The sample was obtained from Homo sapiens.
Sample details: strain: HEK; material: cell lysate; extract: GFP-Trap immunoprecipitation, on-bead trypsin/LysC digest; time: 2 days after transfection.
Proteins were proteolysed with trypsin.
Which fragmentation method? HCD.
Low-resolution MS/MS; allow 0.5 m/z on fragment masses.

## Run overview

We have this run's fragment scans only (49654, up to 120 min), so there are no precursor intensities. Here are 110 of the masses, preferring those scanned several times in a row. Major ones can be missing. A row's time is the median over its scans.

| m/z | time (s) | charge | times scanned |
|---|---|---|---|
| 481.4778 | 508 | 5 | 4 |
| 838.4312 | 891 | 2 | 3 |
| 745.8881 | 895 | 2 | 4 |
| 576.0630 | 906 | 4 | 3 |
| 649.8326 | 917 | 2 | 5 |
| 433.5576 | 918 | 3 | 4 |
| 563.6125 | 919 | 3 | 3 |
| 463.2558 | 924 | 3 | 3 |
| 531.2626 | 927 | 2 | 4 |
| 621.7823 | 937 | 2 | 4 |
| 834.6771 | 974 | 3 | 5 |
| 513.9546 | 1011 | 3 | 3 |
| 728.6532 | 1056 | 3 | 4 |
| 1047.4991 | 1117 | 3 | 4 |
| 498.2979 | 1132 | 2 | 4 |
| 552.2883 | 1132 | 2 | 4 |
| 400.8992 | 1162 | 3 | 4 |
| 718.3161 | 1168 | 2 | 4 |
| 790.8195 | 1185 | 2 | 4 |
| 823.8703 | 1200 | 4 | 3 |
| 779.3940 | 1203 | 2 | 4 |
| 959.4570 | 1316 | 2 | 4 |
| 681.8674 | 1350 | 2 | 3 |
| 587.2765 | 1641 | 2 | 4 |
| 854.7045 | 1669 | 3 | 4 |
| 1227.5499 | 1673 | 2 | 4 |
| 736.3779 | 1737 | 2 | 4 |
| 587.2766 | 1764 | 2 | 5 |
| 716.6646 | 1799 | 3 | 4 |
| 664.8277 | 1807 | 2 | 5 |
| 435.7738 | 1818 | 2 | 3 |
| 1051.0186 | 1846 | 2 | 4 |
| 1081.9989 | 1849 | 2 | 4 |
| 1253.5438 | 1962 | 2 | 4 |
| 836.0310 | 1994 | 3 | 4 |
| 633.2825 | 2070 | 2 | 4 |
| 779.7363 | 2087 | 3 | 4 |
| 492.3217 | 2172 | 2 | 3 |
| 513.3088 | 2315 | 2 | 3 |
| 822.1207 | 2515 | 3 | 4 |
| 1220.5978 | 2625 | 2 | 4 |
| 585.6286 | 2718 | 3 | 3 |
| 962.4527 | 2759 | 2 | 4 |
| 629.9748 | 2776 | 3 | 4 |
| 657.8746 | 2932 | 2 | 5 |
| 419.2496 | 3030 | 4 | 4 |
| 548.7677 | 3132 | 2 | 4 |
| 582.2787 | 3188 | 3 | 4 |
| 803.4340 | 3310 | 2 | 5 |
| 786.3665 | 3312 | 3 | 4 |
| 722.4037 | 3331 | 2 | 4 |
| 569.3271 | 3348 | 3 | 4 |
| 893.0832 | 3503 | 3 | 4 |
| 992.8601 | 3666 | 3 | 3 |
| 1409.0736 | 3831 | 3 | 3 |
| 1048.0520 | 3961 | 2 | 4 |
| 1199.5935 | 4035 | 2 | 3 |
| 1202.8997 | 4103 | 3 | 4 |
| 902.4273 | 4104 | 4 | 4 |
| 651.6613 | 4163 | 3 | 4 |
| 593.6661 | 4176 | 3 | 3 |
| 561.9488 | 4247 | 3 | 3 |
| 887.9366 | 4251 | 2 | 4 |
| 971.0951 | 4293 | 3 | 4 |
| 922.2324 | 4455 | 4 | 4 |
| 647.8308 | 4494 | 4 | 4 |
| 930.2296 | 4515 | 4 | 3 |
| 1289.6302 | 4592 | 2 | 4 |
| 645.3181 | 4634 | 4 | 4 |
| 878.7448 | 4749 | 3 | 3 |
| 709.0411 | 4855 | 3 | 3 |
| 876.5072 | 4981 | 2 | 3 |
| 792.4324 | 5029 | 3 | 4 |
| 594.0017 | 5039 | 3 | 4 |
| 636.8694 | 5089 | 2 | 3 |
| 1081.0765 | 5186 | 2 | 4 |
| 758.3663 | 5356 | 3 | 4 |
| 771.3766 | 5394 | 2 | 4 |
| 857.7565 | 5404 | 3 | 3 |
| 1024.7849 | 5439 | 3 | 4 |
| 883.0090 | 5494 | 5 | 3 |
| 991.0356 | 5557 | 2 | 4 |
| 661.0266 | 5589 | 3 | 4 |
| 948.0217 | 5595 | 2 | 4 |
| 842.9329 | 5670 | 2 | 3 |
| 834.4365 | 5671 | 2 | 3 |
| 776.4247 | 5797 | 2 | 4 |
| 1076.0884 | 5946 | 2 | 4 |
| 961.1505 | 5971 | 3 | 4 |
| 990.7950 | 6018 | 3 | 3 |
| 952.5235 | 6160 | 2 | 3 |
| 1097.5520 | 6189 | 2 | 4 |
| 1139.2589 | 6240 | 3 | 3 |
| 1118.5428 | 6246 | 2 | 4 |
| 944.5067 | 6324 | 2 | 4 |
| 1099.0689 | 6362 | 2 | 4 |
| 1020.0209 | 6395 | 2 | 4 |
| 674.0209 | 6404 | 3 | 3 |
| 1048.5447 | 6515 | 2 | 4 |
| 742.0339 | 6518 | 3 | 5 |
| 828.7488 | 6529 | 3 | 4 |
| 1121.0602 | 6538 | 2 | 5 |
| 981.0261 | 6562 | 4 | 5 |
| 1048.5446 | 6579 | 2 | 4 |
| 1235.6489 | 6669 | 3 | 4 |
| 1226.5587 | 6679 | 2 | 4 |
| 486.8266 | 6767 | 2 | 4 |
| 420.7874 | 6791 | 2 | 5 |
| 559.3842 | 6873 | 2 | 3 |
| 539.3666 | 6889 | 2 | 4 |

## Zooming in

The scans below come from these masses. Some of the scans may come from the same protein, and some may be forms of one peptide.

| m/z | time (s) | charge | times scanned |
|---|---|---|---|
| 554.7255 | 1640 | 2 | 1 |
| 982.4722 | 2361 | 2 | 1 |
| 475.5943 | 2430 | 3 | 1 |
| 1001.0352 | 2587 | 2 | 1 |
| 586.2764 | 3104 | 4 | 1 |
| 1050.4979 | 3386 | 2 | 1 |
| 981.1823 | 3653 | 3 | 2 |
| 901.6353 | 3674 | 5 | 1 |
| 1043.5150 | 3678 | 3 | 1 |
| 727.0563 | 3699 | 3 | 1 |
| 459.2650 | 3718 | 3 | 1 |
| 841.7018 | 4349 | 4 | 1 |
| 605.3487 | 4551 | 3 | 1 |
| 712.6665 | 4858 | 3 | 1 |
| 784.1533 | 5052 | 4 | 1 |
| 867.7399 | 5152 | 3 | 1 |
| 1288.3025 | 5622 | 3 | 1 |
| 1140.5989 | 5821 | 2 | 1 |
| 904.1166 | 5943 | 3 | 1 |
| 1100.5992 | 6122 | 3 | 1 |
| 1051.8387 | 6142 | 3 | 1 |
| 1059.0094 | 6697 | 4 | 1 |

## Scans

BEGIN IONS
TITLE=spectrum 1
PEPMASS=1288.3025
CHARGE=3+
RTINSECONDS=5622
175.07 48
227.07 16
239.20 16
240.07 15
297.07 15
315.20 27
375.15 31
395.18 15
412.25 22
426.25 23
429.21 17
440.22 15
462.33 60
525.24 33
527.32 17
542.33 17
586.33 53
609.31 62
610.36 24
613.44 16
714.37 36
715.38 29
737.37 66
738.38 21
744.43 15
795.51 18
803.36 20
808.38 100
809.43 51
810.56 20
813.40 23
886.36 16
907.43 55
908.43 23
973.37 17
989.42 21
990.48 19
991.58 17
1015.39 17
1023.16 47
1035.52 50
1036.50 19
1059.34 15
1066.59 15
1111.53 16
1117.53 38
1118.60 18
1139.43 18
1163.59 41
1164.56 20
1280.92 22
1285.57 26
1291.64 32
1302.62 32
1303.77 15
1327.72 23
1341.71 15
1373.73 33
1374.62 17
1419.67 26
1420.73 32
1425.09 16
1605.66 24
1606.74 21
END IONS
Possible peptides:
* QSVNISLSGCQPAPEGYSPTLQWQQQQVAQFSTVR	probable
Peak labels: y1 +R at 175.07, y3 +TV at 375.15, y4 +S at 462.33, y5 +F at 609.31, y6 +Q at 737.37, y7 +A at 808.38, y8 +V at 907.43, y9 +Q at 1035.52, y10 +Q at 1163.59, y11 +Q at 1291.64, y12 +Q at 1419.67, y13 +W at 1605.66, y13 2+ at 803.36, y17 2+ at 1023.16, y18 2+ +S at 1066.59, y24 2+ at 1373.73, b3 +QSV at 315.20, b4 +N at 429.21, b5 +I at 542.33, b9 at 886.36, b10 +C at 989.42, b11 +Q at 1117.53, b13 +PA at 1285.57, b3-H2O at 297.07, b5-NH3 at 525.24, b25-H2O 2+ at 1341.71, a7 at 714.37, y5 M+1 at 610.36, y6 M+1 at 738.38, y7 M+1 at 809.43, y8 M+1 at 908.43, y9 M+1 at 1036.50, b11 M+1 at 1118.60, y10 M+1 at 1164.56, y13 M+1 at 1606.74

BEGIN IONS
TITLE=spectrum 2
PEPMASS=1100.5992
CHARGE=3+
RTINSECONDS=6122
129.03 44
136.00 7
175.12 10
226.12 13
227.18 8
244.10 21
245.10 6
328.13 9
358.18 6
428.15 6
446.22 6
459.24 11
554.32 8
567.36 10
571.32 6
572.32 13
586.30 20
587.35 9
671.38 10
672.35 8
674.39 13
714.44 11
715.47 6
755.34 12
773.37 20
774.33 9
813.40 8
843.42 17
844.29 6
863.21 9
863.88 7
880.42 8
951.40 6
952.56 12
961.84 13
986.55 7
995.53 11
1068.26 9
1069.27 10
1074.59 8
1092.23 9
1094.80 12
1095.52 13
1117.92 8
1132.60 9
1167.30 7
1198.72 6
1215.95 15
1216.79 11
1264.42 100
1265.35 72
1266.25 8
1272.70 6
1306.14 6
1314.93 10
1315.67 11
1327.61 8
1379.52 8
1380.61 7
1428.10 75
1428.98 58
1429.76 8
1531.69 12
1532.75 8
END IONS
Possible peptides:
* DSDKPETPPVVNVPVPVLIGPISGMSRPFVR	probable
Peak labels: y1 +R at 175.12, y5 at 674.39, y16 2+ at 863.88, y18 2+ +PV at 961.84, y20 2+ +NV at 1068.26, y21 2+ +V at 1117.92, y23 2+ +PV at 1215.95, y24 2+ +P at 1264.42, y24 3+ at 843.42, y25 2+ +T at 1314.93, y26 2+ +E at 1379.52, y27 2+ +P at 1428.10, b4 at 446.22, b7 +PET at 773.37, b4-H2O at 428.15, b7-H2O at 755.34, y27 3+ or y18-H2O 2+ at 952.56, b22 2+ or y10-NH3 at 1132.60, prec-H2O 3+ at 1094.80, b7 M+1 at 774.33

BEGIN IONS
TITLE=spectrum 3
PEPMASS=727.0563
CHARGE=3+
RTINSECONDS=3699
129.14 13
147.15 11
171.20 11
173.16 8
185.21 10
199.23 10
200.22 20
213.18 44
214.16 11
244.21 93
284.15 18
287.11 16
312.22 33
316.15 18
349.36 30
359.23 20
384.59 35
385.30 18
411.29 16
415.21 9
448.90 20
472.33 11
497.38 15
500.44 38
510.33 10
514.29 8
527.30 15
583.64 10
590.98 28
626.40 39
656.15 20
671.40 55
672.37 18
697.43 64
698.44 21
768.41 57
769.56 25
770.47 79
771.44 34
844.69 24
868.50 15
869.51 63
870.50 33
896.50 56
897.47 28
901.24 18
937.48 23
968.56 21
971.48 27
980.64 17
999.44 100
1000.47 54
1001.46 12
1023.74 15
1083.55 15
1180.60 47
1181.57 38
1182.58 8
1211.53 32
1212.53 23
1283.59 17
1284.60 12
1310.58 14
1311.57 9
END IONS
Possible peptides:
* RVQIEAAQCPDVVVAQIDPK	probable
Peak labels: y1 +K at 147.15, y2 +P at 244.21, y3 +D at 359.23, y4 +I at 472.33, y6 +AQ at 671.40, y7 +V at 770.47, y8 +V at 869.51, y9 +V at 968.56, y10 +D at 1083.55, y11 +P at 1180.60, y11 2+ at 590.98, y12 +C at 1283.59, b4 at 497.38, b5 +E at 626.40, b6 +A at 697.43, b6 2+ at 349.36, b7 +A at 768.41, b7 2+ at 384.59, b8 +Q at 896.50, b8 2+ at 448.90, b9 +C at 999.44, b9 2+ at 500.44, b11 +PD at 1211.53, b12 +V at 1310.58, b12 2+ at 656.15, a8 at 868.50, a9 at 971.48, a1 or y1-H2O at 129.14, y6 M+1 at 672.37, b6 M+1 at 698.44, b7 M+1 at 769.56, y7 M+1 at 771.44, y8 M+1 at 870.50, b8 M+1 at 897.47, b9 M+1 at 1000.47, y11 M+1 at 1181.57, b11 M+1 at 1212.53, y12 M+1 at 1284.60, b12 M+1 at 1311.57

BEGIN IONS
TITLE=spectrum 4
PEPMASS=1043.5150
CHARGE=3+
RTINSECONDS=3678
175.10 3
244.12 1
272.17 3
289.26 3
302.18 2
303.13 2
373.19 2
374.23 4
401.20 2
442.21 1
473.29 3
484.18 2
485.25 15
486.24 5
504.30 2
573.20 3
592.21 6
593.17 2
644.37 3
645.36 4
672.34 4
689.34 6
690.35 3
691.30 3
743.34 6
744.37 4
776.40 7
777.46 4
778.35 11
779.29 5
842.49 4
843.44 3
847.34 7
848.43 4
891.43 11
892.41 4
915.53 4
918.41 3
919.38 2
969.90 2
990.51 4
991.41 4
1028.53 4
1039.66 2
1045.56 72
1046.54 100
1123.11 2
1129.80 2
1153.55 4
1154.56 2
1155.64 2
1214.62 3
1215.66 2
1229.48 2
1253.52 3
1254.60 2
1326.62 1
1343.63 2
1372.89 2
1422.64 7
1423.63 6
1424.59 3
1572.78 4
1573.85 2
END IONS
Possible peptides: not identified

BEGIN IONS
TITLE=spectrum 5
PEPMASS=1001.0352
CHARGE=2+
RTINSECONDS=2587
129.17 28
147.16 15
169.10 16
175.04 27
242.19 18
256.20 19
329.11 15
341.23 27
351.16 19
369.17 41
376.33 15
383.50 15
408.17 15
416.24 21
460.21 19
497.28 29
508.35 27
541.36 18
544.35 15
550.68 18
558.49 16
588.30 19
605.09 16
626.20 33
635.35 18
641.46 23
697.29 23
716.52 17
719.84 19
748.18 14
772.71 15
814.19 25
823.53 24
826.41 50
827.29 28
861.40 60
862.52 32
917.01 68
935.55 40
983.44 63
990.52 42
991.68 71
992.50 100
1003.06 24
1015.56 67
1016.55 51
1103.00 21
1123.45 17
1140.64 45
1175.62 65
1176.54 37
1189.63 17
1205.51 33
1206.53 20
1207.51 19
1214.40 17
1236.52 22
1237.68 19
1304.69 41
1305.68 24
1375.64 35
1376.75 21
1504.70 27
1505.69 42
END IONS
Possible peptides:
* APSLKEAEGKEPELFLSR	confident
Peak labels: y1 +R at 175.04, y5 at 635.35, y7 +PE at 861.40, y8 +E at 990.52, y10 +GK at 1175.62, y10 2+ at 588.30, y11 +E at 1304.69, y12 +A at 1375.64, y13 +E at 1504.70, y16 2+ +SLK at 917.01, b2 +AP at 169.10, b3 +S at 256.20, b4 +L at 369.17, b5 +K at 497.28, b6 +E at 626.20, b7 +A at 697.29, b8 +E at 826.41, b11 +GKE at 1140.64, b4-H2O at 351.16, b11-NH3 at 1123.45, a4 at 341.23, prec-H2O 2+ at 992.50, b8 M+1 at 827.29, y7 M+1 at 862.52, y10 M+1 at 1176.54, y11 M+1 at 1305.68, y12 M+1 at 1376.75

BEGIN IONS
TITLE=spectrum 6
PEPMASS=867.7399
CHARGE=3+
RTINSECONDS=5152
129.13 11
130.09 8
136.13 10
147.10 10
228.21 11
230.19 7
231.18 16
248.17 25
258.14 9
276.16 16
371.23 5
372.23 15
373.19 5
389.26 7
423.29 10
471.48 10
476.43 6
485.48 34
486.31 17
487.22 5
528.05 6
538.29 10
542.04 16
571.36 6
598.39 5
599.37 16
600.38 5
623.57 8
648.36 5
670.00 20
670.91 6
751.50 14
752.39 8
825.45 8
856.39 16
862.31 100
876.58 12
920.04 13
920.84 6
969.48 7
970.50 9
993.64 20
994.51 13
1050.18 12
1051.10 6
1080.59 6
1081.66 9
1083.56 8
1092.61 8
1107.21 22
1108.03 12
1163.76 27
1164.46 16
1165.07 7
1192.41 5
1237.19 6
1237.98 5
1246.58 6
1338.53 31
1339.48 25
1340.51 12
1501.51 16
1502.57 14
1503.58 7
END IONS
Possible peptides: no peptide assigned

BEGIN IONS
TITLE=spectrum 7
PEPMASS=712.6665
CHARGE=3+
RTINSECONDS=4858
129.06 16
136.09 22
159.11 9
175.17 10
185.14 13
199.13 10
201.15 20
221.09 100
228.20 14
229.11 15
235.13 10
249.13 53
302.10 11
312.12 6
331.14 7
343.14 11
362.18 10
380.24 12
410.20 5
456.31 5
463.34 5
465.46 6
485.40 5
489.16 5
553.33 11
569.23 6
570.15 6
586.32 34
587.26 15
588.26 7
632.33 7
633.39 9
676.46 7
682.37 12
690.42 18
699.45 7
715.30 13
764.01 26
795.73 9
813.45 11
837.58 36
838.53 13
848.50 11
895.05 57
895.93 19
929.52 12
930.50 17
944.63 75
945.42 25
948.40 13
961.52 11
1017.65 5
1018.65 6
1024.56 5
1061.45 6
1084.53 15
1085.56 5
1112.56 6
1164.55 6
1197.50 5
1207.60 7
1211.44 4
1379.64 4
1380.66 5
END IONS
Possible peptides:
* TFVDFFSQCLHEEYRSK	probable
Peak labels: y4 at 553.33, y5 +E at 682.37, y7 +HE at 948.40, y8 +L at 1061.45, y9 +C at 1164.55, y11 +SQ at 1379.64, y11 2+ at 690.42, y12 2+ +F at 764.01, y13 2+ +F at 837.58, y14 2+ +D at 895.05, y15 2+ +V at 944.63, b2 +TF at 249.13, b4 +VD at 463.34, y1-H2O at 129.06, y7-H2O at 930.50, a2 at 221.09, imm. Y at 136.09

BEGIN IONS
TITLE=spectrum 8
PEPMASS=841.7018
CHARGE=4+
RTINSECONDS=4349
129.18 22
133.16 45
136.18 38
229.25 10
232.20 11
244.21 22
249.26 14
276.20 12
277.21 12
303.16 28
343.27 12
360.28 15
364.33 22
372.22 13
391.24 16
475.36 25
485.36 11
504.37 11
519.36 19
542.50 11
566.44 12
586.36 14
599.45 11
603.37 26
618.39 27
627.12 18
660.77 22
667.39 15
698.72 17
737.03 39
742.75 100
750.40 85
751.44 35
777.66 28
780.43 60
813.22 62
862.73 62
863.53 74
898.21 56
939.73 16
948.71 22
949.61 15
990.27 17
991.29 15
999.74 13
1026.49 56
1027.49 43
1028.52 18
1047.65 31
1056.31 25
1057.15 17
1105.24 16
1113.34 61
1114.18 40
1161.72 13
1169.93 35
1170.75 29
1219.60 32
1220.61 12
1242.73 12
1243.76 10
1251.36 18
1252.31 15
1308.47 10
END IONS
Possible peptides:
* ILHTAWHPKENIIAVATTNNLYIFQDKVN	confident
Peak labels: y1 +N at 133.16, y2 +V at 232.20, y3 +K at 360.28, y4 +D at 475.36, y5 +Q at 603.37, y6 +F at 750.40, y7 +I at 863.53, y8 +Y at 1026.49, b3 +ILH at 364.33, b13 2+ at 777.66, b14 2+ +A at 813.22, b15 2+ +V at 862.73, b16 2+ +A at 898.21, b17 2+ +T at 948.71, b19 2+ +TN at 1056.31, b20 2+ +N at 1113.34, b20 3+ at 742.75, b21 2+ +L at 1169.93, b21 3+ at 780.43, b22 2+ +Y at 1251.36, y3-NH3 at 343.27, y5-NH3 at 586.36, b17-H2O 2+ at 939.73, b18-H2O 2+ at 990.27, imm. Y at 136.18, y6 M+1 at 751.44, y8 M+1 at 1027.49

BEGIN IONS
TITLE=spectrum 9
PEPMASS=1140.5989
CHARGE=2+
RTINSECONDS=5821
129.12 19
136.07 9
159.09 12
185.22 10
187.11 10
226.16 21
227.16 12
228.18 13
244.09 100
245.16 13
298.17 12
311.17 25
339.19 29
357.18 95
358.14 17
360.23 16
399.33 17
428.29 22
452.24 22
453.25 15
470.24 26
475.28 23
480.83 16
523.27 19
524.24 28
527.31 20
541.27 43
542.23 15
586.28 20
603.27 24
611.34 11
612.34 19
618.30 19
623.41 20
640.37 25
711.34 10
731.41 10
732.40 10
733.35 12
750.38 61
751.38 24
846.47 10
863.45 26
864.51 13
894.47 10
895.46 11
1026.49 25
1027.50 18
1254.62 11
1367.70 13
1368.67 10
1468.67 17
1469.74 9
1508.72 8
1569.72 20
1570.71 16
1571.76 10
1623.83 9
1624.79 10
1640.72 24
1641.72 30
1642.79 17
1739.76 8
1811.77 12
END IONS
Relative to scan 8, this peptide measures about 1083.59 Da lighter. Recurring here: that scan's y3, y4, y5, y6, y7 and y8.
Possible peptides:
* ENIIAVATTNNLYIFQDKVN	confident
Peak labels: y3 +KVN at 360.23, y4 +D at 475.28, y5 +Q at 603.27, y6 +F at 750.38, y7 +I at 863.45, y8 +Y at 1026.49, y11 +NNL at 1367.70, y12 +T at 1468.67, y13 +T at 1569.72, y14 +A at 1640.72, y15 +V at 1739.76, b2 +EN at 244.09, b3 +I at 357.18, b4 +I at 470.24, b5 +A at 541.27, b6 +V at 640.37, b7 +A at 711.34, b12 at 1254.62, y5-NH3 at 586.28, y6-NH3 at 733.35, y7-NH3 at 846.47, y14-NH3 at 1623.83, b2-H2O at 226.16, b3-H2O at 339.19, b4-H2O at 452.24, b5-H2O at 523.27, b5-NH3 at 524.24, b6-NH3 at 623.41, b9-H2O at 895.46, a6 at 612.34, imm. Y at 136.07, b3 M+1 at 358.14, b5 M+1 at 542.23, y6 M+1 at 751.38, y7 M+1 at 864.51, y11 M+1 at 1368.67, y12 M+1 at 1469.74, y13 M+1 at 1570.71, y14-NH3 M+1 at 1624.79, y14 M+1 at 1641.72

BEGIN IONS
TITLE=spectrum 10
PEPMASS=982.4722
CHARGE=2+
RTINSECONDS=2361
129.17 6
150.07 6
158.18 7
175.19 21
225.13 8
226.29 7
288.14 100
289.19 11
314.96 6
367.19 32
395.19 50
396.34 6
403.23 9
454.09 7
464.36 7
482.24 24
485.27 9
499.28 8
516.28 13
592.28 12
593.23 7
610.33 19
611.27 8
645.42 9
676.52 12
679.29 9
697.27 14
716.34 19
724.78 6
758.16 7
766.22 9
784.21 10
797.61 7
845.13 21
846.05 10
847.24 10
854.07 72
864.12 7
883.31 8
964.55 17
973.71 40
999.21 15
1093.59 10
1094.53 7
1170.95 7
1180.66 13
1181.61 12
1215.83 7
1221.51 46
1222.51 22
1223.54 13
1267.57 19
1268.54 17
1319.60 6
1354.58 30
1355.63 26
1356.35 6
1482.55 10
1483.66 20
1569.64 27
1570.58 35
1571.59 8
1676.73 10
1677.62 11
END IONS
Possible peptides:
* GSIHSQSSSFTEAEIDIR	confident
Peak labels: y1 +R at 175.19, y2 +I at 288.14, y3 +D at 403.23, y4 +I at 516.28, y5 +E at 645.42, y6 +A at 716.34, y9 +FTE at 1093.59, y10 +S at 1180.66, y11 +S at 1267.57, y12 +S at 1354.58, y13 +Q at 1482.55, y14 +S at 1569.64, y15 2+ +H at 854.07, b4 at 395.19, b5 +S at 482.24, b6 +Q at 610.33, b7 +S at 697.27, b8 +S at 784.21, b13 at 1319.60, b14 2+ +E at 724.78, b16 +ID at 1676.73, y1-NH3 at 158.18, y4-NH3 at 499.28, b5-H2O at 464.36, b6-H2O at 592.28, b7-H2O at 679.29, b8-H2O at 766.22, a4 at 367.19, a5 at 454.09, prec-H2O 2+ at 973.71, b4 M+1 at 396.34, b6 M+1 at 611.27, y9 M+1 at 1094.53, y10 M+1 at 1181.61, y11 M+1 at 1268.54, y12 M+1 at 1355.63, b16 M+1 at 1677.62

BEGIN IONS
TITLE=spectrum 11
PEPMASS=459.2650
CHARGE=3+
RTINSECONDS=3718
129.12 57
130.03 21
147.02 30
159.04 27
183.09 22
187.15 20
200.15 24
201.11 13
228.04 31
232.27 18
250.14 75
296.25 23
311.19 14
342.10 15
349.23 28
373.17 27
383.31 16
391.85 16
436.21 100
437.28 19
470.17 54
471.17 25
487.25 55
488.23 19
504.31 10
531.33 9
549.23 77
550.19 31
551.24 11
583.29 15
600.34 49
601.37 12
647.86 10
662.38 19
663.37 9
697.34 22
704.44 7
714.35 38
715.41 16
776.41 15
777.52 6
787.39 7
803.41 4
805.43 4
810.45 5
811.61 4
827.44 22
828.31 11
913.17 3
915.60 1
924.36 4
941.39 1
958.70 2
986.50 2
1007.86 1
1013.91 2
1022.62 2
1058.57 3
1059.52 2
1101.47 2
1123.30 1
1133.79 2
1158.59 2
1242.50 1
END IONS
Possible peptides:
* KMININILSVCK	probable
Peak labels: y1 +K at 147.02, y2 +C at 250.14, y3 +V at 349.23, y4 +S at 436.21, y5 +L at 549.23, y6 +I at 662.38, y7 +N at 776.41, b3 +KMI at 373.17, b3 2+ at 187.15, b4 +N at 487.25, b5 +I at 600.34, b6 +N at 714.35, b7 +I at 827.44, y1-H2O at 129.12, y5-H2O at 531.33, b5-NH3 at 583.29, b6-NH3 at 697.34, b7-NH3 at 810.45, y4 M+1 at 437.28, b4 M+1 at 488.23, y5 M+1 at 550.19, b5 M+1 at 601.37, y6 M+1 at 663.37, b6 M+1 at 715.41, y7 M+1 at 777.52, b7 M+1 at 828.31

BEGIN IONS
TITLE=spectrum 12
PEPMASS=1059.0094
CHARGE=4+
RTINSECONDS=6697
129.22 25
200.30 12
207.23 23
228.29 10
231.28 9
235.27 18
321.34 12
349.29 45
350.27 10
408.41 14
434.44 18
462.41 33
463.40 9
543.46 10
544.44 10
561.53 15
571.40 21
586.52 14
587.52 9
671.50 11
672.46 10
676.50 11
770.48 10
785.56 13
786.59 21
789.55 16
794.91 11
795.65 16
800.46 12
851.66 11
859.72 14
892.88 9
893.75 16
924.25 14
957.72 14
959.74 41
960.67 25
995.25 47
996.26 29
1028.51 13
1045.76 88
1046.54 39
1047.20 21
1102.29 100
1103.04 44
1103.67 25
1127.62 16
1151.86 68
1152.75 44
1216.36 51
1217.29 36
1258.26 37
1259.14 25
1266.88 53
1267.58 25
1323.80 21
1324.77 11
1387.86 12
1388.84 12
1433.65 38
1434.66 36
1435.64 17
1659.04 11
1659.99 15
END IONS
Possible peptides:
* SFNIVDIKPANMEELTEVITAAEFHPNSCNTFVYSSSK	probable
Peak labels: y3 +SSK at 321.34, y4 +S at 408.41, y5 +Y at 571.40, y13 at 1433.65, y15 2+ +FH at 859.72, y16 2+ +E at 924.25, y17 2+ +A at 959.74, y18 2+ +A at 995.25, y19 2+ +T at 1045.76, y20 2+ +I at 1102.29, y21 2+ +V at 1151.86, y22 2+ +E at 1216.36, y23 2+ +T at 1266.88, y25 2+ +EL at 1387.86, y30 2+ at 1659.04, b2 +SF at 235.27, b3 +N at 349.29, b4 +I at 462.41, b5 +V at 561.53, b6 +D at 676.50, b7 +I at 789.55, b14 2+ at 794.91, b15 2+ +L at 851.66, y1-H2O at 129.22, y7-NH3 at 800.46, a2 at 207.23, b10 2+ or b5-H2O at 543.46, b3 M+1 at 350.27, b4 M+1 at 463.40, y13 M+1 at 1434.66

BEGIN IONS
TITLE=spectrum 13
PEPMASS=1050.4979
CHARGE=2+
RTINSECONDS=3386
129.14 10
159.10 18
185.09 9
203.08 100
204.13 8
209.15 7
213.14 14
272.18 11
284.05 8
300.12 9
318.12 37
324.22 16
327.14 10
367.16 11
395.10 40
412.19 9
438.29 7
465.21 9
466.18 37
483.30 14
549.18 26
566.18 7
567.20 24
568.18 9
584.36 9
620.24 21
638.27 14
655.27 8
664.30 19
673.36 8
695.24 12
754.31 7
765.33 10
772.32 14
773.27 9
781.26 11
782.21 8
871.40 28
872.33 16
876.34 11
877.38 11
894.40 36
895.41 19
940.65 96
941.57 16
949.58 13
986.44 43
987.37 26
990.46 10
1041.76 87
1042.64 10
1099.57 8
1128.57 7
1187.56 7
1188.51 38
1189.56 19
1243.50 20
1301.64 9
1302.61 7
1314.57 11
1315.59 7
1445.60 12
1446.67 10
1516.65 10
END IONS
Possible peptides:
* QPDAATAGSLPTKGDSWVDPS	confident
Peak labels: y2 +PS at 203.08, y3 +D at 318.12, y9 at 990.46, y11 +PT at 1188.51, y12 +L at 1301.64, y14 +GS at 1445.60, y15 +A at 1516.65, y20 2+ at 986.44, b4 at 412.19, b5 +A at 483.30, b6 +T at 584.36, b7 +A at 655.27, b19 2+ at 949.58, y2-H2O at 185.09, y3-H2O at 300.12, y6-NH3 at 673.36, b2-NH3 at 209.15, b3-NH3 at 324.22, b4-NH3 at 395.10, b5-H2O at 465.21, b5-NH3 at 466.18, b6-H2O at 566.18, b6-NH3 at 567.20, b7-NH3 at 638.27, b8-NH3 at 695.24, b9-H2O at 781.26, b10-H2O at 894.40, b19-H2O 2+ at 940.65, prec-H2O 2+ at 1041.76, imm. W at 159.10, b6-NH3 M+1 at 568.18, y11 M+1 at 1189.56, y12 M+1 at 1302.61, y14 M+1 at 1446.67

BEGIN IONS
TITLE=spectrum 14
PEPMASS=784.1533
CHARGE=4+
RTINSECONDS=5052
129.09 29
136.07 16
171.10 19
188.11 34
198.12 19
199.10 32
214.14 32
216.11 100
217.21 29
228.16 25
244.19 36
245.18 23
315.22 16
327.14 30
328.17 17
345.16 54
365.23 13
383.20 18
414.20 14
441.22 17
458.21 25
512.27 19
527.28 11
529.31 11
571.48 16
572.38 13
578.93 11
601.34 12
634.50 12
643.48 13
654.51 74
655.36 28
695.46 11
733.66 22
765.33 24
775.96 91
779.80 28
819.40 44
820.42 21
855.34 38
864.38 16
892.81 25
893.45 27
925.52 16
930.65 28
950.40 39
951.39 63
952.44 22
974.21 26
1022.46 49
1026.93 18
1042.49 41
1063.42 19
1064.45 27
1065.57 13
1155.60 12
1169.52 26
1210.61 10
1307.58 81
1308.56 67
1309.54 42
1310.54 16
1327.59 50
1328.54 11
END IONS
Possible peptides:
* NTEILAALKENSSEVVQPFLMGCGTKEPK	probable
Peak labels: y2 +PK at 244.19, y8 at 819.40, y9 +M at 950.40, y10 +L at 1063.42, y11 +F at 1210.61, y12 +P at 1307.58, y12 2+ at 654.51, y17 2+ at 925.52, y24 3+ at 855.34, y25 3+ +L at 892.81, y26 3+ +I at 930.65, b2 +NT at 216.11, b3 +E at 345.16, b4 +I at 458.21, y1-H2O at 129.09, b2-H2O at 198.12, b2-NH3 at 199.10, b3-H2O at 327.14, b4-NH3 at 441.22, b7-H2O at 695.46, a2 at 188.11, prec-H2O 4+ at 779.80, y8 M+1 at 820.42, y12 M+1 at 1308.56

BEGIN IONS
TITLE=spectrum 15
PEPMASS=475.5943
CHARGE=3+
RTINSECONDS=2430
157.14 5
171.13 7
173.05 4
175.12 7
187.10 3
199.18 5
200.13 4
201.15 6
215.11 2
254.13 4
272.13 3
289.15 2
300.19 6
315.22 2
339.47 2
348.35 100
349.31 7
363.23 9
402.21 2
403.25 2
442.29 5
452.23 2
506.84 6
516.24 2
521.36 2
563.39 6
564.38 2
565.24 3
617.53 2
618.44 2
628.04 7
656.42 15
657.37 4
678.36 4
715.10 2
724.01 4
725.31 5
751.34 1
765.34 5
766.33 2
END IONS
Possible peptides:
* LGELCVDPRPAVR	probable
Peak labels: y1 +R at 175.12, y4 +PAV at 442.29, y6 2+ +PR at 348.35, y9 2+ +CVD at 506.84, y10 2+ +L at 563.39, y11 2+ +E at 628.04, y12 2+ +G at 656.42, b2 +LG at 171.13, b3 +E at 300.19, b5 +LC at 516.24, y1-H2O at 157.14, a3 at 272.13

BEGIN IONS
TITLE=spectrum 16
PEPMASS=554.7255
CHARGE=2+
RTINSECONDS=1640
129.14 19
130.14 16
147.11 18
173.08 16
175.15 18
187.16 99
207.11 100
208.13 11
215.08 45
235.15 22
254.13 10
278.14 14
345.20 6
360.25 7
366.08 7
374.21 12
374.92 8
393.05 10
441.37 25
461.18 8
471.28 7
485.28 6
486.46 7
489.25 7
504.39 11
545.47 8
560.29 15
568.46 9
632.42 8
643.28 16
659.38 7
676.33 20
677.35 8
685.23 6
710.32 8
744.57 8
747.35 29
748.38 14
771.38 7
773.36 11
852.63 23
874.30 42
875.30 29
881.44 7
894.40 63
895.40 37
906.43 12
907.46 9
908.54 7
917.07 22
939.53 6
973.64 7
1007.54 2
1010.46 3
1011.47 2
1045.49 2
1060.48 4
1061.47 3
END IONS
Possible peptides:
* SFCQSYDMK	probable
Peak labels: y1 +K at 147.11, y2 +M at 278.14, y3 +D at 393.05, y5 +SY at 643.28, y6 +Q at 771.38, y7 +C at 874.30, b2 +SF at 235.15, y1-H2O at 129.14, a2 at 207.11, y7 M+1 at 875.30

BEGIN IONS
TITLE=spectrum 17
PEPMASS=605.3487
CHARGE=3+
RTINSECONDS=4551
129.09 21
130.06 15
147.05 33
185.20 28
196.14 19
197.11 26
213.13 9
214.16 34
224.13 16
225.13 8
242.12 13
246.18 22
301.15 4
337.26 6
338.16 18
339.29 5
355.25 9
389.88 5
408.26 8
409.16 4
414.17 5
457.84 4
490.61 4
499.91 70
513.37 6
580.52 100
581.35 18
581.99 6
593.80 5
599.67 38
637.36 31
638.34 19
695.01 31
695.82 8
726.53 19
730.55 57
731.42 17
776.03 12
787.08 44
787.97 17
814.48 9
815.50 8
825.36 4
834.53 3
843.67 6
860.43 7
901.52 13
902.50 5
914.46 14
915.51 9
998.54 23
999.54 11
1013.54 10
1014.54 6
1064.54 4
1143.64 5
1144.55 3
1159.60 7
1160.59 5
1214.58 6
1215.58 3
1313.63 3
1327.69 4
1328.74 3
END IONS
Possible peptides:
* QLLANDPFFRVPAVVK	confident
Peak labels: y1 +K at 147.05, y2 +V at 246.18, y5 +PAV at 513.37, y10 at 1159.60, y10 2+ at 580.52, y12 2+ +ND at 695.01, y13 2+ +A at 730.55, y14 2+ +L at 787.08, y15 2+ +L at 843.67, b2 +QL at 242.12, b3 +L at 355.25, y1-H2O at 129.09, b2-H2O at 224.13, b3-H2O at 337.26, b3-NH3 at 338.16, b4-H2O at 408.26, b13-H2O 2+ at 726.53, b14-H2O 2+ at 776.03, a2 at 214.16, prec-H2O 3+ at 599.67, y10 M+1 at 1160.59

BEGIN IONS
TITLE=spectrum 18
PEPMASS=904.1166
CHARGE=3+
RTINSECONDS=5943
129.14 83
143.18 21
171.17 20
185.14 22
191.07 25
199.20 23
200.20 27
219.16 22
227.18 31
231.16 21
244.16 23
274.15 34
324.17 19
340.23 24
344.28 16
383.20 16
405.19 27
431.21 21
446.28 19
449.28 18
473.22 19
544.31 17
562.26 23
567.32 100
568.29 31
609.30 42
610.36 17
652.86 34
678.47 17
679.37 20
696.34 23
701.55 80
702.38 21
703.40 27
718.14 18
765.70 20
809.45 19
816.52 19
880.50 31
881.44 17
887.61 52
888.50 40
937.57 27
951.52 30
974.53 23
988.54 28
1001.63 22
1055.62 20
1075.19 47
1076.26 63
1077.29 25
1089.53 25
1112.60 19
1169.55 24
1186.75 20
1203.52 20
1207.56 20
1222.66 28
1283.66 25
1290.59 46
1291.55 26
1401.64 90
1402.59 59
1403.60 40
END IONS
Possible peptides:
* AFTELFQVACAKPPPLGLCDYPSSR	probable
Peak labels: y4 at 446.28, y5 +Y at 609.30, y11 at 1207.56, y12 2+ +P at 652.86, y13 +P at 1401.64, y13 2+ at 701.55, y14 2+ +K at 765.70, y18 2+ at 937.57, y19 2+ +Q at 1001.63, y20 2+ +F at 1075.19, y24 3+ at 880.50, b2 +AF at 219.16, b4 +TE at 449.28, b5 +L at 562.26, y2-H2O at 244.16, b4-H2O at 431.21, b5-H2O at 544.31, a2 at 191.07, a7 or y7-H2O at 809.45, y5 M+1 at 610.36, y13 M+1 at 1402.59

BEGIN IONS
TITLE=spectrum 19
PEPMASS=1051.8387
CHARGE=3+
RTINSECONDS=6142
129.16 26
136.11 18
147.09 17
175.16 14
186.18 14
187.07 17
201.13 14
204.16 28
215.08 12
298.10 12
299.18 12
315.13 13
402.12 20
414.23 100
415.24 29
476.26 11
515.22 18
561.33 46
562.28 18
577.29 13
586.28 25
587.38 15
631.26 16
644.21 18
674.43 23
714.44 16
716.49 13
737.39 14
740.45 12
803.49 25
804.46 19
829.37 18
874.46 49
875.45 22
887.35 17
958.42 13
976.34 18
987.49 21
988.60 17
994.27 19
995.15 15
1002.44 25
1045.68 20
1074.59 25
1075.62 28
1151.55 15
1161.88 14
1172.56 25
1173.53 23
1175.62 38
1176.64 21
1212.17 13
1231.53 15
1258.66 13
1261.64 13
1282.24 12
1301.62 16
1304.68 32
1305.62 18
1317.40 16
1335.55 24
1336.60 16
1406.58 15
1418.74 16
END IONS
Possible peptides:
* EADQKEQFSQGSPSNCLETSLAEIFPLGK	probable
Peak labels: y1 +K at 147.09, y2 +G at 204.16, y4 +PL at 414.23, y5 +F at 561.33, y6 +I at 674.43, y7 +E at 803.49, y8 +A at 874.46, y9 +L at 987.49, y10 +S at 1074.59, y11 +T at 1175.62, y12 +E at 1304.68, b2 +EA at 201.13, b7 at 829.37, b8 +F at 976.34, b12 at 1335.55, y2-NH3 at 187.07, y3-H2O at 299.18, b3-H2O at 298.10, b8-H2O at 958.42, b11-NH3 or b23-H2O 2+ at 1231.53, y5 M+1 at 562.28, y8 M+1 at 875.45, y9 M+1 at 988.60, y11 M+1 at 1176.64, y12 M+1 at 1305.62, b12 M+1 at 1336.60

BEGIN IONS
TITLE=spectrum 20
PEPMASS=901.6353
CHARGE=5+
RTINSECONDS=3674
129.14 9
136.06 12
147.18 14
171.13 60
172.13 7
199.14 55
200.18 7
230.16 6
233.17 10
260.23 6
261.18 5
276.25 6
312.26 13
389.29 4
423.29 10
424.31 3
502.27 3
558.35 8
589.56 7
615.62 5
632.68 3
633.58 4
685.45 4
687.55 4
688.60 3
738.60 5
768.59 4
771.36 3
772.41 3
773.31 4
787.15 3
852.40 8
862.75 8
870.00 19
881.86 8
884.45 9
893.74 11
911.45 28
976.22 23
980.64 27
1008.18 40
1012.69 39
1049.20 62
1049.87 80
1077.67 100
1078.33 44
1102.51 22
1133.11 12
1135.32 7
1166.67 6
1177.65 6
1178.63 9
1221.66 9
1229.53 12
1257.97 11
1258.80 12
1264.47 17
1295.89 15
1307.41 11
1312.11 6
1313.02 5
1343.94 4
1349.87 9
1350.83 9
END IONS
Possible peptides:
* VVIFQQEQENKIQSHSRGEYNVYSTFQSHEPEFDYLK	probable
Peak labels: y1 +K at 147.18, y2 +L at 260.23, y3 +Y at 423.29, y5 +FD at 685.45, y7 +PE at 911.45, y9 +HE at 1177.65, y10 +S at 1264.47, y28 3+ at 1135.32, y29 3+ +E at 1178.63, b2 +VV at 199.14, b3 +I at 312.26, b4 2+ +F at 230.16, y1-H2O at 129.14, a2 at 171.13, b21 2+ or y31-H2O 3+ at 1257.97, imm. Y at 136.06, y3 M+1 at 424.31

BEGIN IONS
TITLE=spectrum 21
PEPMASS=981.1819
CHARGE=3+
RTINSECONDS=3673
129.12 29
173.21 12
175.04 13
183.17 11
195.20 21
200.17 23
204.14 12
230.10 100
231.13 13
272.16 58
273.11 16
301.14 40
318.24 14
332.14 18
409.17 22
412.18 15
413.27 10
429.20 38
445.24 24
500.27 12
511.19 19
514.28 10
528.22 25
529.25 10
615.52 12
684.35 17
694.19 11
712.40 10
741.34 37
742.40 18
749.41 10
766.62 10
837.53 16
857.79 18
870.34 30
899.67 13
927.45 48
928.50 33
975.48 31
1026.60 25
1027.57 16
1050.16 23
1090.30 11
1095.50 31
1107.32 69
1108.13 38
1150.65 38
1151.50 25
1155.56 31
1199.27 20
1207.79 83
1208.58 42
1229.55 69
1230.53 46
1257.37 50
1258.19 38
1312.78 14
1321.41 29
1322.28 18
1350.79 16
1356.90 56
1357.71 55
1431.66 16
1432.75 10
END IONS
Possible peptides:
* TQAQVNSPIVTENKYIEVGEGPAALQGK	confident
Peak labels: y2 +GK at 204.14, y3 +Q at 332.14, y4 +L at 445.24, y7 +PAA at 684.35, y8 +G at 741.34, y9 +E at 870.34, y10 +G at 927.45, y11 +V at 1026.60, y12 +E at 1155.56, y14 +YI at 1431.66, y21 2+ at 1107.32, y22 2+ +S at 1150.65, y23 2+ +N at 1207.79, y24 2+ +V at 1257.37, y25 2+ +Q at 1321.41, y26 2+ +A at 1356.90, b2 +TQ at 230.10, b3 +A at 301.14, b4 +Q at 429.20, b5 +V at 528.22, y1-H2O at 129.12, b4-NH3 at 412.18, b5-NH3 at 511.19, a5 at 500.27, y16 2+ or b15 2+ at 837.53, prec-H2O 3+ at 975.48, b5 M+1 at 529.25, y8 M+1 at 742.40, y10 M+1 at 928.50, y11 M+1 at 1027.57, y14 M+1 at 1432.75

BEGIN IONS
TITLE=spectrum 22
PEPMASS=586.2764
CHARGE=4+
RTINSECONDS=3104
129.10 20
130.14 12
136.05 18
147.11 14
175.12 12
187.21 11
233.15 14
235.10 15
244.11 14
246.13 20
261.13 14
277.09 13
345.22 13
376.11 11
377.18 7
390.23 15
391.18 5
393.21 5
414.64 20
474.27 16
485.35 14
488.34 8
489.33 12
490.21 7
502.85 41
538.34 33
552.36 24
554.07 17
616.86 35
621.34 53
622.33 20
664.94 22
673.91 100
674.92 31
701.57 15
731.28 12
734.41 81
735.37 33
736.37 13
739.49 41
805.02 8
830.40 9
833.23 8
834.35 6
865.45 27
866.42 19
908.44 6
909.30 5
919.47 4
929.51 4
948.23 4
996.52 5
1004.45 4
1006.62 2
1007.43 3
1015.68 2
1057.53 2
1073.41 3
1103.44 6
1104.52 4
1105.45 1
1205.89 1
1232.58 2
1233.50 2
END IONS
Possible peptides:
* MNGHHQQNGVENMMLFEVVK	confident
Peak labels: y1 +K at 147.11, y2 +V at 246.13, y3 +V at 345.22, y4 +E at 474.27, y5 +F at 621.34, y6 +L at 734.41, y7 +M at 865.45, y8 +M at 996.52, b7 at 833.23, b9 +NG at 1004.45, b9 2+ at 502.85, b10 +V at 1103.44, b10 2+ at 552.36, b11 +E at 1232.58, b11 2+ at 616.86, b12 2+ +N at 673.91, b13 2+ +M at 739.49, b14 2+ +M at 805.02, y1-H2O at 129.10, b12-H2O 2+ at 664.94, a8 at 919.47, y5 M+1 at 622.33, y6 M+1 at 735.37, y7 M+1 at 866.42, b10 M+1 at 1104.52

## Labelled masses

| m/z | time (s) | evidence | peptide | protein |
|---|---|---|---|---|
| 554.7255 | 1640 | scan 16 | SFCQSYDMK | MON2 |
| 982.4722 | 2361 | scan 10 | GSIHSQSSSFTEAEIDIR | MON2 |
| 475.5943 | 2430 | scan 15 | LGELCVDPRPAVR | MON2 |
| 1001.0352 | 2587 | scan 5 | APSLKEAEGKEPELFLSR | IQCB1 |
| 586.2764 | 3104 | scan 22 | MNGHHQQNGVENMMLFEVVK | STAG2 |
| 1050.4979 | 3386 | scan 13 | QPDAATAGSLPTKGDSWVDPS | COQ8B |
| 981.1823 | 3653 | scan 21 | TQAQVNSPIVTENKYIEVGEGPAALQGK | ARHGAP32 |
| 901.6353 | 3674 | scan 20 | VVIFQQEQENKIQSHSRGEYNVYSTFQSHEPEFDYLK | PPP2R2A |
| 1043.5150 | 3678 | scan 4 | unknown | - |
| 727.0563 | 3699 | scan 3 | RVQIEAAQCPDVVVAQIDPK | GEMIN2 |
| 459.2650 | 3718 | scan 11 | KMININILSVCK | HSD17B12 |
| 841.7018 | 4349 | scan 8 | ILHTAWHPKENIIAVATTNNLYIFQDKVN | PPP2R2A |
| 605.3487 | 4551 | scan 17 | QLLANDPFFRVPAVVK | COQ8B |
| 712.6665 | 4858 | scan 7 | TFVDFFSQCLHEEYRSK | HSD17B12 |
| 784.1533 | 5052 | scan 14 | NTEILAALKENSSEVVQPFLMGCGTKEPK | MON2 |
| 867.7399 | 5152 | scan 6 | unknown | - |
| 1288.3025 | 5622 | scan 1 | QSVNISLSGCQPAPEGYSPTLQWQQQQVAQFSTVR | GEMIN2 |
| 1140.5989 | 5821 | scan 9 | ENIIAVATTNNLYIFQDKVN | PPP2R2A |
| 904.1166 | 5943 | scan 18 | AFTELFQVACAKPPPLGLCDYPSSR | TTLL12 |
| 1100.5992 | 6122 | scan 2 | DSDKPETPPVVNVPVPVLIGPISGMSRPFVR | MON2 |
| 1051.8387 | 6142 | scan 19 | EADQKEQFSQGSPSNCLETSLAEIFPLGK | TIGAR |
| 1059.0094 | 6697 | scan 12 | SFNIVDIKPANMEELTEVITAAEFHPNSCNTFVYSSSK | PPP2R2A |

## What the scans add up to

- Scans 1 and 3: 2 peptides of Gem-associated protein 2 (GEMIN2, O14893). These scans cover residues 55-74 and 80-114 of its 280 residues.
- Scans 2, 10, 14, 15 and 16: 5 peptides of Protein MON2 homolog (MON2, Q7Z3U7). These scans cover residues 53-81, 371-379, 1029-1041, 1181-1211 and 1556-1573 of its 1717 residues.
- Scans 7 and 11: 2 peptides of Very-long-chain 3-oxoacyl-CoA reductase (HSD17B12, Q53GQ0). These scans cover residues 156-167 and 207-223 of its 312 residues.
- Scans 8, 9, 12 and 20: 4 peptides of Serine/threonine-protein phosphatase 2A 55 kDa regulatory subunit B alpha isoform (PPP2R2A, P63151). These scans cover residues 52-88, 211-248 and 419-447 of its 447 residues.
- Scans 13 and 17: 2 peptides of Atypical kinase COQ8B, mitochondrial (COQ8B, Q96D53). These scans cover residues 299-314 and 524-544 of its 544 residues.